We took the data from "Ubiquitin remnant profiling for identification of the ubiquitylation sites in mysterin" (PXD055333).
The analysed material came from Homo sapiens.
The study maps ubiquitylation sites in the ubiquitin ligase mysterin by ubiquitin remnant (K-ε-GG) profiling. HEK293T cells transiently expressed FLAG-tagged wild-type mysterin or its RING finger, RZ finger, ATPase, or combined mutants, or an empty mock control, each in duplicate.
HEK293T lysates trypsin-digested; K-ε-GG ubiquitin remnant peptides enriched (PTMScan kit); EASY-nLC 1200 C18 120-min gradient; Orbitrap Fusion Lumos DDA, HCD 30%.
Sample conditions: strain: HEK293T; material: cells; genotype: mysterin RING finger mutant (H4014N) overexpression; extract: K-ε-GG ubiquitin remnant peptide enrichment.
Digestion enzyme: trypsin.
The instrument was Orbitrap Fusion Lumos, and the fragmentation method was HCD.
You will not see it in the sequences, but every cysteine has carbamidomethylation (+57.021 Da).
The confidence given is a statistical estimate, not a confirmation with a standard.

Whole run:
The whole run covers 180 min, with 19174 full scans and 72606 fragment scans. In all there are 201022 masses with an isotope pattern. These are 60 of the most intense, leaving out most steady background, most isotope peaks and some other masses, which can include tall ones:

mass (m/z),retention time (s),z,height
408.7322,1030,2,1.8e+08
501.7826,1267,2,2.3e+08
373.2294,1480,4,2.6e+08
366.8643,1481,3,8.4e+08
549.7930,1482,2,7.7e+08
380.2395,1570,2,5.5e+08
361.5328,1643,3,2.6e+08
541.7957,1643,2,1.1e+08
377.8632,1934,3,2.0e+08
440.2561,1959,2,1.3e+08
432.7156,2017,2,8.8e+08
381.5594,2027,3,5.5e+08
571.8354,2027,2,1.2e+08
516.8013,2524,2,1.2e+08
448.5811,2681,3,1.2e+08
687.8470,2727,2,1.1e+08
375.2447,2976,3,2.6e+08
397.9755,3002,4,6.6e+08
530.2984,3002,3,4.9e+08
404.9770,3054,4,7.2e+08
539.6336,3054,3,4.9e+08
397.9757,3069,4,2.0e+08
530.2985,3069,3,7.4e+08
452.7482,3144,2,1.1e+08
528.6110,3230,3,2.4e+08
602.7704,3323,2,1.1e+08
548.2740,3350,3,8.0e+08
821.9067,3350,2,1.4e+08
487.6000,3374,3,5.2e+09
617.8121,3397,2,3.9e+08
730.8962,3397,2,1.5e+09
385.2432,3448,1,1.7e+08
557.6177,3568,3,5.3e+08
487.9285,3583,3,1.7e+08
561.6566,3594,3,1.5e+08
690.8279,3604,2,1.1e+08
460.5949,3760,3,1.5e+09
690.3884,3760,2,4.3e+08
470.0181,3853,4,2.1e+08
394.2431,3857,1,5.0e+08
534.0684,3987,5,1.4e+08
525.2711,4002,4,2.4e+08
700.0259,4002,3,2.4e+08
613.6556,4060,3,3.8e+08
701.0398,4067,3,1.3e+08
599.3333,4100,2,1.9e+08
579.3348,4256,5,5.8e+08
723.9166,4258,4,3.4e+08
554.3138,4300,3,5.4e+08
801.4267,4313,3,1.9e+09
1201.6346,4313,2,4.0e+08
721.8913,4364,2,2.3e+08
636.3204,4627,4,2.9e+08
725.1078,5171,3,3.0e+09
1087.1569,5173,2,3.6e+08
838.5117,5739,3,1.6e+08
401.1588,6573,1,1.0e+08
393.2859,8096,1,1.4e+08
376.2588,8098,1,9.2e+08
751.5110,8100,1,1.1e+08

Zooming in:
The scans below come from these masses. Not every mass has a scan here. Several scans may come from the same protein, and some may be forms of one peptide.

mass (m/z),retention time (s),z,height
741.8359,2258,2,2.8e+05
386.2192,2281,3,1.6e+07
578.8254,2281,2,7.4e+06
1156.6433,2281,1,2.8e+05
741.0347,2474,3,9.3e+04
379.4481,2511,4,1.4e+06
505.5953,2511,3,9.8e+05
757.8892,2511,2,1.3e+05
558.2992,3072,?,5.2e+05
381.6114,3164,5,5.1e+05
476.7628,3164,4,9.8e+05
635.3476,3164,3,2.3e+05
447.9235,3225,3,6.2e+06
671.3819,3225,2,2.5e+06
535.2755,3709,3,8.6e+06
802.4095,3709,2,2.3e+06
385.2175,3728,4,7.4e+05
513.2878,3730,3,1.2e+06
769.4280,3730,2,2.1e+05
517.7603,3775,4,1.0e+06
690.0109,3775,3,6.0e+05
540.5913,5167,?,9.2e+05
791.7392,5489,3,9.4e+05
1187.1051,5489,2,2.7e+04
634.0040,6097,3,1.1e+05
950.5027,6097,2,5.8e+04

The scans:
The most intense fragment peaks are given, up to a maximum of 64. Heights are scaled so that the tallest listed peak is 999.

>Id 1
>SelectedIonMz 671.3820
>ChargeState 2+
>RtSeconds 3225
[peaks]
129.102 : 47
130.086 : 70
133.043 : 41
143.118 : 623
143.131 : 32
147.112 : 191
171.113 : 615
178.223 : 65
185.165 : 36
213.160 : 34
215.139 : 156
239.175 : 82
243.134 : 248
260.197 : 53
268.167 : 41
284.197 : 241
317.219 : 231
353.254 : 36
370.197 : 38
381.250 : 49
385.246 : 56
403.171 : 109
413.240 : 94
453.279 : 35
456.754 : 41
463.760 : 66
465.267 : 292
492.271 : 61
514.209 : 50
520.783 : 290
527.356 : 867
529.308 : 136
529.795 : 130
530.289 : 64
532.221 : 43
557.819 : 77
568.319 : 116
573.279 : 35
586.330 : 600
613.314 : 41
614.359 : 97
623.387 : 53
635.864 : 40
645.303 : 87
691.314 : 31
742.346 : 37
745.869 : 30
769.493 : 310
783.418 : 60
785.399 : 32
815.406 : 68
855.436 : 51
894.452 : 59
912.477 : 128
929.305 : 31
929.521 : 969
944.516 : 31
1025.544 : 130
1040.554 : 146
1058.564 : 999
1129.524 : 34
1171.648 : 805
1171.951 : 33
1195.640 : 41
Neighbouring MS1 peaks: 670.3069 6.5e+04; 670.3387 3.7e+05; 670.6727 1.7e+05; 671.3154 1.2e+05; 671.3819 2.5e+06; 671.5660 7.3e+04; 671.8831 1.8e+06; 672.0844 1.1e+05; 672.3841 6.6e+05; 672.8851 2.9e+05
Peak identities: 147.112 y(1) +K; 260.197 y(2) +I; 317.219 y(3) +G; 527.356 y(5) +PL; 769.493 y(6) +K[+114.0429]; 385.246 y(6)²⁺; 929.521 y(7) +C; 465.267 y(7)²⁺; 1058.564 y(8) +E; 529.795 y(8)²⁺; 1171.648 y(9) +L; 586.330 y(9)²⁺; 635.864 y(10)²⁺ +V; 171.113 b(2) +AV; 284.197 b(3) +L; 413.240 b(4) +E; 815.406 b(6) +CK[+114.0429]; 1025.544 b(8) +PL; 1195.640 b(10) +GI; 129.102 y(1)-H2O; 130.086 y(1)-NH3; 456.754 y(7)-NH3²⁺; 1040.554 y(8)-H2O; 520.783 y(8)-H2O²⁺; 894.452 b(7)-H2O; 143.118 a(2); 185.165 internal VL-CO; 213.160 internal VL; 215.139 internal LE-CO; 243.134 internal LE; 268.167 internal PLG; 381.250 internal PLGI; 453.279 internal K[+114.0429]PL; 514.209 internal ECK[+114.0429]-H2O; 532.221 internal ECK[+114.0429]; 613.314 internal CK[+114.0429]PL; 645.303 internal LECK[+114.0429]; 133.043 Imm-C(cam)
Peptide call: AVLECK[+114.0429]PLGIK
How sure: high, 99%
Competing matches: none found

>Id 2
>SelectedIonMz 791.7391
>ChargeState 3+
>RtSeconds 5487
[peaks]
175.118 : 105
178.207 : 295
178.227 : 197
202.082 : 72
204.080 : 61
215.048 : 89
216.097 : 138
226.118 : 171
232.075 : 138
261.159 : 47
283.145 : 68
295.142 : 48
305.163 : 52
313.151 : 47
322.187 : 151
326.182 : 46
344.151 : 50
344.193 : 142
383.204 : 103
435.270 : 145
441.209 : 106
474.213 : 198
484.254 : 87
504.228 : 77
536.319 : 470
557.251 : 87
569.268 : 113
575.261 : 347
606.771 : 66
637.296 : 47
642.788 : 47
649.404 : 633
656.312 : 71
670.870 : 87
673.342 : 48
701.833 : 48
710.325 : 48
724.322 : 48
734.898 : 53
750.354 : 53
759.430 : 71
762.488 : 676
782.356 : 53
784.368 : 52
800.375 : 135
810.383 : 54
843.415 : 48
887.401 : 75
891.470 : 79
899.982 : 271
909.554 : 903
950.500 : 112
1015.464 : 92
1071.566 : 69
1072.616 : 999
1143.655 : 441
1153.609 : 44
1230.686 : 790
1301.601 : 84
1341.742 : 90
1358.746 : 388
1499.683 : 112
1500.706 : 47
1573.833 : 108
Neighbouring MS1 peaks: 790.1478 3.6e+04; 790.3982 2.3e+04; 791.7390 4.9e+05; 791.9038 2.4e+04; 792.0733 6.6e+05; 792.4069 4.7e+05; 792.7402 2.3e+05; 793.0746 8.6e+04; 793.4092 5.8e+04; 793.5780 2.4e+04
Peak identities: 175.118 y(1) +R; 322.187 y(2) +F; 435.270 y(3) +L; 536.319 y(4) +T; 649.404 y(5) +L; 762.488 y(6) +L; 909.554 y(7) +F; 1072.616 y(8) +Y; 1143.655 y(9) +A; 1230.686 y(10) +S; 1358.746 y(11) +Q; 1573.833 y(13) +SQ; 899.982 y(15)²⁺ +PQ; 950.500 y(16)²⁺ +T; 1071.566 y(17)²⁺ +K[+114.0429]; 232.075 b(2) +AC; 474.213 b(3) +K[+114.0429]; 575.261 b(4) +T; 800.375 b(6) +PQ; 887.401 b(7) +S; 1015.464 b(8) +Q; 1301.601 b(11) +QSA; 305.163 y(2)-NH3; 670.870 y(11)-H2O²⁺; 734.898 y(12)-H2O²⁺; 891.470 y(15)-NH3²⁺; 557.251 b(4)-H2O; 782.356 b(6)-H2O; 606.771 b(10)-H2O²⁺; 642.788 b(11)-NH3²⁺; 724.322 b(12)-NH3²⁺; 204.080 a(2); 216.097 internal QS; 226.118 internal PQ; 261.159 internal FL; 295.142 internal PQS-H2O; 313.151 internal PQS; 326.182 internal K[+114.0429]T-H2O; 344.193 internal K[+114.0429]T; 441.209 internal PQSQ; 569.268 internal PQSQQ
Peptide call: ACK[+114.0429]TPQSQQSAYFLLTLFR
How sure: high, 99%
Competing matches: none found

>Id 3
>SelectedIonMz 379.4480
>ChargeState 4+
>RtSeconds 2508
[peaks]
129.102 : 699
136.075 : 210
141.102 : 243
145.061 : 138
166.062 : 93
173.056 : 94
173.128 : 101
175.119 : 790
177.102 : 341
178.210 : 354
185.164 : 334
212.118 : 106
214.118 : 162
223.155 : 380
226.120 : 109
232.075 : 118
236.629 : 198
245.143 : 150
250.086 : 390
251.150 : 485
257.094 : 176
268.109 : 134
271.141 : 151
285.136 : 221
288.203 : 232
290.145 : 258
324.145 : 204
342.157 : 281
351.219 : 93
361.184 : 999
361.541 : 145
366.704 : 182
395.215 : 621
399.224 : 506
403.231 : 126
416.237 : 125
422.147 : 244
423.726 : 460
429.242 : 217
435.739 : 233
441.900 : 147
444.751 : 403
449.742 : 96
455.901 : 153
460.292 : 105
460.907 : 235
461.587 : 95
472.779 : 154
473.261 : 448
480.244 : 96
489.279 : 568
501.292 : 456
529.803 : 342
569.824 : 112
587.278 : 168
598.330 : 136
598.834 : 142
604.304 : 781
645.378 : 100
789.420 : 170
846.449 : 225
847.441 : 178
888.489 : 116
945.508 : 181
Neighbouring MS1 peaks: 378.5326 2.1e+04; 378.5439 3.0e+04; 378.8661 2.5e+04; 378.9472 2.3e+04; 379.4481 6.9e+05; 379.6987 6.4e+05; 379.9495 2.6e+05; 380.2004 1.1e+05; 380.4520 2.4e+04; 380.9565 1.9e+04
Peak identities: 175.119 y(1) +R; 290.145 y(2) +D; 361.184 y(3) +A; 489.279 y(4) +K; 245.143 y(4)²⁺; 604.304 y(5) +D; 846.449 y(6) +K[+114.0429]; 423.726 y(6)²⁺; 945.508 y(7) +V; 473.261 y(7)²⁺; 529.803 y(8)²⁺ +L; 598.330 y(9)²⁺ +H; 399.224 y(9)³⁺; 173.056 b(2) +DG; 236.629 y(4)-NH3²⁺; 587.278 y(5)-NH3; 145.061 a(2); 342.157 internal GFH; 598.834 y(9)²⁺+i
Peptide call: DGFHLVK[+114.0429]DKADR
How sure: high, 99%
Competing matches: none found

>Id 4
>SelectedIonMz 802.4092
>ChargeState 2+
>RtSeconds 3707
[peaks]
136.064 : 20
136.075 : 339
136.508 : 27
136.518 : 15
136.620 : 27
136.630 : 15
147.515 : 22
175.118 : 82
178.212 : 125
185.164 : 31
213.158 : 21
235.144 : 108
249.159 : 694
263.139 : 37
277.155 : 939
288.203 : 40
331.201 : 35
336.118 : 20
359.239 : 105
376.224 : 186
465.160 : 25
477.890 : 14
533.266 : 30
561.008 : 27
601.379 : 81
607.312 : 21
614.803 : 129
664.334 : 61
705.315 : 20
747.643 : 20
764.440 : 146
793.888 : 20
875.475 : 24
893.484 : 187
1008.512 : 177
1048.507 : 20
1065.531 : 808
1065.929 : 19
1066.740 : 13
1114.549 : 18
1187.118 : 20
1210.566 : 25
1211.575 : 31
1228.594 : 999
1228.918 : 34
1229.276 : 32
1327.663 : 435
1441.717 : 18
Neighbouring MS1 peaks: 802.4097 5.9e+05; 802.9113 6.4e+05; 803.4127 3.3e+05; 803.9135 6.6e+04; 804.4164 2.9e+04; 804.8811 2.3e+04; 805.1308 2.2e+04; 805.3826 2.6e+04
Peak identities: 175.118 y(1) +R; 288.203 y(2) +L; 359.239 y(3) +A; 601.379 y(4) +K[+114.0429]; 764.440 y(5) +Y; 893.484 y(6) +E; 1008.512 y(7) +D; 1065.531 y(8) +G; 533.266 y(8)²⁺; 1228.594 y(9) +Y; 614.803 y(9)²⁺; 1327.663 y(10) +V; 664.334 y(10)²⁺; 277.155 b(2) +YL; 376.224 b(3) +V; 875.475 y(6)-H2O; 1048.507 y(8)-NH3; 1211.575 y(9)-NH3; 249.159 a(2); 793.888 precursor-NH3²⁺; 185.164 internal LV-CO; 213.158 internal LV; 235.144 internal VY-CO; 263.139 internal VY; 336.118 internal YGD; 465.160 internal YGDE; 136.075 Imm-Y
Peptide call: YLVYGDEYK[+114.0429]ALR
How sure: high, 99%
Competing matches: none found

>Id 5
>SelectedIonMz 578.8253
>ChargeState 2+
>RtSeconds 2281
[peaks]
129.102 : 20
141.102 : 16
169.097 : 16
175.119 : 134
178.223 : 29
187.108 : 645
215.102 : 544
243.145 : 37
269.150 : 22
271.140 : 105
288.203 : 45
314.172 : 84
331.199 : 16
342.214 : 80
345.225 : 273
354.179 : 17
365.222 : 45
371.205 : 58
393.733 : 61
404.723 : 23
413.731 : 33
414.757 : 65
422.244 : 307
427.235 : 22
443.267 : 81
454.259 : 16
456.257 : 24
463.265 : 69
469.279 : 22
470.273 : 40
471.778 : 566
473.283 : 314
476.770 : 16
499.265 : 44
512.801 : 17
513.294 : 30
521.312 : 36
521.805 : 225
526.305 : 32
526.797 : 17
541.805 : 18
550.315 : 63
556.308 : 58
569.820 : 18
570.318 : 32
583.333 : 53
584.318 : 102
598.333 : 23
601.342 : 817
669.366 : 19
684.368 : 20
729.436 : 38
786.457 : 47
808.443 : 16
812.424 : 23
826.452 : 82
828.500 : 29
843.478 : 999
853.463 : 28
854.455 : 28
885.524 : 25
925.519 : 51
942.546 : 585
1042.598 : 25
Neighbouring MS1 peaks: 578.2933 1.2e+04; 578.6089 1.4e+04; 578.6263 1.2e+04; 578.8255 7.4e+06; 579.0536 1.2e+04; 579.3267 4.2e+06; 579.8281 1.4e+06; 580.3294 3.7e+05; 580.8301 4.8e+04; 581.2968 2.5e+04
Peak identities: 175.119 y(1) +R; 288.203 y(2) +L; 345.225 y(3) +G; 473.283 y(4) +Q; 601.342 y(5) +Q; 843.478 y(6) +K[+114.0429]; 422.244 y(6)²⁺; 942.546 y(7) +V; 471.778 y(7)²⁺; 521.312 y(8)²⁺ +V; 215.102 b(2) +DV; 314.172 b(3) +V; 556.308 b(4) +K[+114.0429]; 684.368 b(5) +Q; 812.424 b(6) +Q; 456.257 y(4)-NH3; 584.318 y(5)-NH3; 826.452 y(6)-NH3; 413.731 y(6)-NH3²⁺; 925.519 y(7)-NH3; 463.265 y(7)-NH3²⁺; 512.801 y(8)-NH3²⁺; 187.108 a(2); 569.820 precursor-H2O²⁺; 570.318 precursor-NH3²⁺; 342.214 internal VK[+114.0429]; 371.205 internal K[+114.0429]Q; 470.273 internal VK[+114.0429]Q; 499.265 internal K[+114.0429]QQ; 598.333 internal VK[+114.0429]QQ
Peptide call: DVVK[+114.0429]QQGLR
How sure: high, 99%
Competing matches: none found

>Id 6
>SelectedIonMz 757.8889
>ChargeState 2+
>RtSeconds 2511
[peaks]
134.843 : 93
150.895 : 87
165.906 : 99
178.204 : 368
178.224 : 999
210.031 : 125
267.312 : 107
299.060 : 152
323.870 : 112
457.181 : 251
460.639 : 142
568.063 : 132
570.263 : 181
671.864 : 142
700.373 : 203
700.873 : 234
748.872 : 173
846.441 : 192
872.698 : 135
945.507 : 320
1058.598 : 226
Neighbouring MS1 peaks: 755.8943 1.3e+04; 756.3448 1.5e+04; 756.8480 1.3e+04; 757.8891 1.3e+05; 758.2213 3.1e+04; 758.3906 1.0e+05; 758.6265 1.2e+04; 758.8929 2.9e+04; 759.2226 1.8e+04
Peak identities: 846.441 y(6); 945.507 y(7) +V; 1058.598 y(8) +L; 671.864 y(10)²⁺ +FH; 700.373 y(11)²⁺ +G; 457.181 b(4); 570.263 b(5) +L; 700.873 y(11)²⁺+i
Peptide call: DGFHLVK[+114.0429]DKADR
How sure: low, 50%
Competing matches: DGFHLVKDK[+114.0429]ADR - low, 40%
The site of the modification is ambiguous.

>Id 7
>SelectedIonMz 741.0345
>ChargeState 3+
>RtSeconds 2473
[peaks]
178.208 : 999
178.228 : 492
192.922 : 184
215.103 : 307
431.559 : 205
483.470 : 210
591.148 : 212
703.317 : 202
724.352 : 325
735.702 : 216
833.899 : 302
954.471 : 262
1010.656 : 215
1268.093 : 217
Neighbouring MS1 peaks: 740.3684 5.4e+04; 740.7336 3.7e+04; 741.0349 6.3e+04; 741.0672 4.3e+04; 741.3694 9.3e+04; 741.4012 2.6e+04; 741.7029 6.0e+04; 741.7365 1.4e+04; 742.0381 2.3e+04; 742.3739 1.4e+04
Peak identities: 703.317 y(6); 954.471 y(15)²⁺; 215.103 b(2) +DV
Peptide call: DVVK[+114.0429]QQGLRQDHPGQMDR
How sure: low, 60%
Competing matches: none found

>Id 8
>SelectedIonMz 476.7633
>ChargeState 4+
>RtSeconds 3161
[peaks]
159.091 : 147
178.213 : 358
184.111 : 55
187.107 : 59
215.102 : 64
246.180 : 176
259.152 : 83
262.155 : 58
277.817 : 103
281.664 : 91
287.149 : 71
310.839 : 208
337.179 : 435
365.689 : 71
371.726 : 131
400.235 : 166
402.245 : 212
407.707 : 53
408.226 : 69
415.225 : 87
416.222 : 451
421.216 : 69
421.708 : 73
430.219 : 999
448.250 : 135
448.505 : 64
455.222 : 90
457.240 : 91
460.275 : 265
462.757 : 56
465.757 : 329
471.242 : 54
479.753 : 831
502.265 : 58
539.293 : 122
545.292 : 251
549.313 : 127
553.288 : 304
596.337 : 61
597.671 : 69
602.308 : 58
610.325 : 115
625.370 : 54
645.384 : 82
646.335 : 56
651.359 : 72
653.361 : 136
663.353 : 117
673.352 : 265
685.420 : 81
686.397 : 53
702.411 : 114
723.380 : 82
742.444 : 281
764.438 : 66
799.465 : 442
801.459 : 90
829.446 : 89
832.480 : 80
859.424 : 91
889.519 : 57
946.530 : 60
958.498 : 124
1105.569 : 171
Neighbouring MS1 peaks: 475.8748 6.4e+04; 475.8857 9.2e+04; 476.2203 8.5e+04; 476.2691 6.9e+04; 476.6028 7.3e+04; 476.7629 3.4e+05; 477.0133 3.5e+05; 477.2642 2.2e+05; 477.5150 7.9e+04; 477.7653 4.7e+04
Peak identities: 246.180 y(2) +VK; 460.275 y(4) +DV; 702.411 y(5) +K[+114.0429]; 799.465 y(6) +P; 400.235 y(6)²⁺; 946.530 y(7) +F; 545.292 b(5); 673.352 b(6) +Q; 337.179 b(6)²⁺; 859.424 b(7) +W; 430.219 b(7)²⁺; 287.149 b(7)³⁺; 958.498 b(8) +V; 479.753 b(8)²⁺; 1105.569 b(9) +F; 553.288 b(9)²⁺; 421.216 b(7)-H2O²⁺; 421.708 b(7)-NH3²⁺; 471.242 b(8)-NH3²⁺; 187.107 internal DV-CO; 215.102 internal DV; 455.222 internal PK[+114.0429]D; 457.240 internal K[+114.0429]DV; 653.361 internal PK[+114.0429]DVV; 159.091 Imm-W
Peptide call: PGRPHQWVFPK[+114.0429]DVVK
How sure: high, 99%
Competing matches: none found

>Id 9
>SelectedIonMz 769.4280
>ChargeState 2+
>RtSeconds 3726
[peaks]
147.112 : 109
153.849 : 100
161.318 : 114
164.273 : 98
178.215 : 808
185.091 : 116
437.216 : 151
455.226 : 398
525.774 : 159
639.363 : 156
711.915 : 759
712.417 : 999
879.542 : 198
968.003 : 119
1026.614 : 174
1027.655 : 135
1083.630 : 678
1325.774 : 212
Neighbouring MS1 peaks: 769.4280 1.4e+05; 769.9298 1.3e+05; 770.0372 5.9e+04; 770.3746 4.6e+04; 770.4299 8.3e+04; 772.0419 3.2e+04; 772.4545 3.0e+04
Peak identities: 147.112 y(1) +K; 879.542 y(7); 1026.614 y(8) +F; 1083.630 y(9) +G; 1325.774 y(10) +K[+114.0429]; 711.915 y(11)²⁺ +P; 455.226 b(3) +DPK[+114.0429]; 437.216 b(3)-H2O; 185.091 a(2); 712.417 y(11)²⁺+i
Peptide call: DPK[+114.0429]GFLQQHILK
How sure: high, 99%
Competing matches: none found

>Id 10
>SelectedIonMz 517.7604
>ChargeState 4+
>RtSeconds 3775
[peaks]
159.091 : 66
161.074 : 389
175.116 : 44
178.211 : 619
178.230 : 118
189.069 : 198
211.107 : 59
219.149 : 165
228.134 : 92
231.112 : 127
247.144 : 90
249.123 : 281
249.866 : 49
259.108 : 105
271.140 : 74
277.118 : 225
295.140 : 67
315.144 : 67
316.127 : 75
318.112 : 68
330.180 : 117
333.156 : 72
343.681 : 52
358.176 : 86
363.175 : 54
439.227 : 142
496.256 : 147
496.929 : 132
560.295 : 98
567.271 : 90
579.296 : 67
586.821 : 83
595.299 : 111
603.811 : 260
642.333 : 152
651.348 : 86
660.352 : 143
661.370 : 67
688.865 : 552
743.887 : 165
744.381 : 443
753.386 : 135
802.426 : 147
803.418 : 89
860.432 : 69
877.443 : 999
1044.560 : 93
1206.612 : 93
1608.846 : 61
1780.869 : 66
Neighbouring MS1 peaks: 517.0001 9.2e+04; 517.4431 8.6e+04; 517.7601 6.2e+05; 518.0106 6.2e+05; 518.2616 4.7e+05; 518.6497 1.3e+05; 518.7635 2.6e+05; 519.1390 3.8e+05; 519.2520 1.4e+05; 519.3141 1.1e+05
Peak identities: 333.156 y(2) +QW; 567.271 y(4) +PH; 877.443 y(7) +PGR; 439.227 y(7)²⁺; 560.295 y(8)²⁺ +K[+114.0429]; 1206.612 y(9) +S; 603.811 y(9)²⁺; 660.352 y(10)²⁺ +L; 688.865 y(11)²⁺ +G; 802.426 y(13)²⁺ +VQ; 189.069 b(2) +GM; 318.112 b(3) +E; 579.296 b(15)³⁺; 315.144 y(2)-H2O; 316.127 y(2)-NH3; 595.299 y(9)-NH3²⁺; 651.348 y(10)-H2O²⁺; 743.887 y(12)-H2O²⁺; 744.381 y(12)-NH3²⁺; 161.074 a(2); 219.149 internal FV-CO; 228.134 internal VQ; 247.144 internal FV; 249.123 internal EF-CO; 259.108 internal EF-H2O; 277.118 internal EF; 330.180 internal SK[+114.0429]; 159.091 Imm-W
Peptide call: GMEFVQGLSK[+114.0429]PGRPHQW
How sure: high, 99%
Competing matches: none found

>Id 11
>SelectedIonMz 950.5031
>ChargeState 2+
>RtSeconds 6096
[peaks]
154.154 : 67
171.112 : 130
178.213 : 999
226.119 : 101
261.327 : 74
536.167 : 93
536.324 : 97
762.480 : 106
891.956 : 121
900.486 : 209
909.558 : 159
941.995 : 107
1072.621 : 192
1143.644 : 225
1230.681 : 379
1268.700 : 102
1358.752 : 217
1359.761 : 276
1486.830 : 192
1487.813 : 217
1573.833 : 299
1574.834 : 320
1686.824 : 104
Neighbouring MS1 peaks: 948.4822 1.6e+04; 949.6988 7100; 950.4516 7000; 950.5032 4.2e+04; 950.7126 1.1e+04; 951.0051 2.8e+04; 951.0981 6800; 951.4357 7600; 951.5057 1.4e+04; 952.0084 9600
Relative to scan 2, the neutral mass is about 473.20 Da lighter. The peaks in common include that scan's y(4), y(6), y(7), y(8), y(9), y(10), y(11) and y(13).
Peak identities: 536.324 y(4); 762.480 y(6) +LL; 909.558 y(7) +F; 1072.621 y(8) +Y; 1143.644 y(9) +A; 1230.681 y(10) +S; 1358.752 y(11) +Q; 1486.830 y(12) +Q; 1573.833 y(13) +S; 171.112 a(2); 941.995 precursor-NH3²⁺; 226.119 internal PQ; 1359.761 y(11)+i; 1574.834 y(13)+i
Peptide call: TPQSQQSAYFLLTLFR
How sure: high, 99%
Competing matches: none found

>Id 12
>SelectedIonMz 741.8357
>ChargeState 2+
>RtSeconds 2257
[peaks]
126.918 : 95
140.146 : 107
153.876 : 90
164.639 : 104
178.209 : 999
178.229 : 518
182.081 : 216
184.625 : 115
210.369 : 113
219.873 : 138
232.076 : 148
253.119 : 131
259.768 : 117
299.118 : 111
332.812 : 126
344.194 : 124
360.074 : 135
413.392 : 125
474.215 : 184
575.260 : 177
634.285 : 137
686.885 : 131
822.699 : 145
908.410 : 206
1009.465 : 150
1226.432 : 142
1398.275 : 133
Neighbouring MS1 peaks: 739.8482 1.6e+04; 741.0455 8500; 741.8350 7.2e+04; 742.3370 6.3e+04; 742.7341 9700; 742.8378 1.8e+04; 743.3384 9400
Against scan 2, the neutral mass is about 890.54 Da lighter. Recurring here: that scan's b(2), b(3) and b(4). Shifted by that mass: scan 2's y(8) to 182.081 (y(1) here), y(9) to 253.119 (y(2) here).
Peak identities: 182.081 y(1) +Y; 253.119 y(2) +A; 908.410 y(8); 1009.465 y(9) +T; 232.076 b(2) +AC; 474.215 b(3) +K[+114.0429]; 575.260 b(4) +T
Peptide call: ACK[+114.0429]TPQSQQSAY
How sure: fairly high, 85%
Competing matches: none found

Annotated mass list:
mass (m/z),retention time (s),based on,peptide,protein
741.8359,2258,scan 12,ACK[+114.0429]TPQSQQSAY,RNF213
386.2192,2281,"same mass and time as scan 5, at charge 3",DVVK[+114.0429]QQGLR,RNF213
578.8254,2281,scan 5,DVVK[+114.0429]QQGLR,RNF213
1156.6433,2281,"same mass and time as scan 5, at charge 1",DVVK[+114.0429]QQGLR,RNF213
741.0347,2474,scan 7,DVVK[+114.0429]QQGLRQDHPGQMDR (uncertain),"RNF213, if the peptide is right"
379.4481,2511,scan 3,DGFHLVK[+114.0429]DKADR,RNF213
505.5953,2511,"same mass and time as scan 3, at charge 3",DGFHLVK[+114.0429]DKADR,RNF213
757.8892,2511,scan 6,DGFHLVK[+114.0429]DKADR (site uncertain),RNF213
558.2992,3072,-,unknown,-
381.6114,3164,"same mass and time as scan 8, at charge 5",PGRPHQWVFPK[+114.0429]DVVK,RNF213
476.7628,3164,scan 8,PGRPHQWVFPK[+114.0429]DVVK,RNF213
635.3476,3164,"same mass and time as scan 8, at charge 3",PGRPHQWVFPK[+114.0429]DVVK,RNF213
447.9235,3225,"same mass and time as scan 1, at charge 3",AVLECK[+114.0429]PLGIK,RNF213
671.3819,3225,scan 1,AVLECK[+114.0429]PLGIK,RNF213
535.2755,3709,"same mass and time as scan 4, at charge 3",YLVYGDEYK[+114.0429]ALR,RNF213
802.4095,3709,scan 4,YLVYGDEYK[+114.0429]ALR,RNF213
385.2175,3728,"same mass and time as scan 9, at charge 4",DPK[+114.0429]GFLQQHILK,RNF213
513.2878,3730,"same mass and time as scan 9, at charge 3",DPK[+114.0429]GFLQQHILK,RNF213
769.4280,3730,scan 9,DPK[+114.0429]GFLQQHILK,RNF213
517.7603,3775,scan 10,GMEFVQGLSK[+114.0429]PGRPHQW,RNF213
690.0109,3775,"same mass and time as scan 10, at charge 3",GMEFVQGLSK[+114.0429]PGRPHQW,RNF213
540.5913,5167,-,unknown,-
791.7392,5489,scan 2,ACK[+114.0429]TPQSQQSAYFLLTLFR,RNF213
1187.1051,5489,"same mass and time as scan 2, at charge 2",ACK[+114.0429]TPQSQQSAYFLLTLFR,RNF213
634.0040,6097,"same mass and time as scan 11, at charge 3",TPQSQQSAYFLLTLFR,RNF213
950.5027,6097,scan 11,TPQSQQSAYFLLTLFR,RNF213

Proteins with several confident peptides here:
- Scans 1, 2, 3, 4, 5, 6, 8, 9, 10, 11 and 12: 10 peptides of E3 ubiquitin-protein ligase RNF213 (RNF213, Q63HN8). These scans cover residues 4288-4317, 4327-4338, 4344-4354, 4359-4377, 4541-4552 and 4611-4622 of its 5207 residues. Scan 7 may belong here too.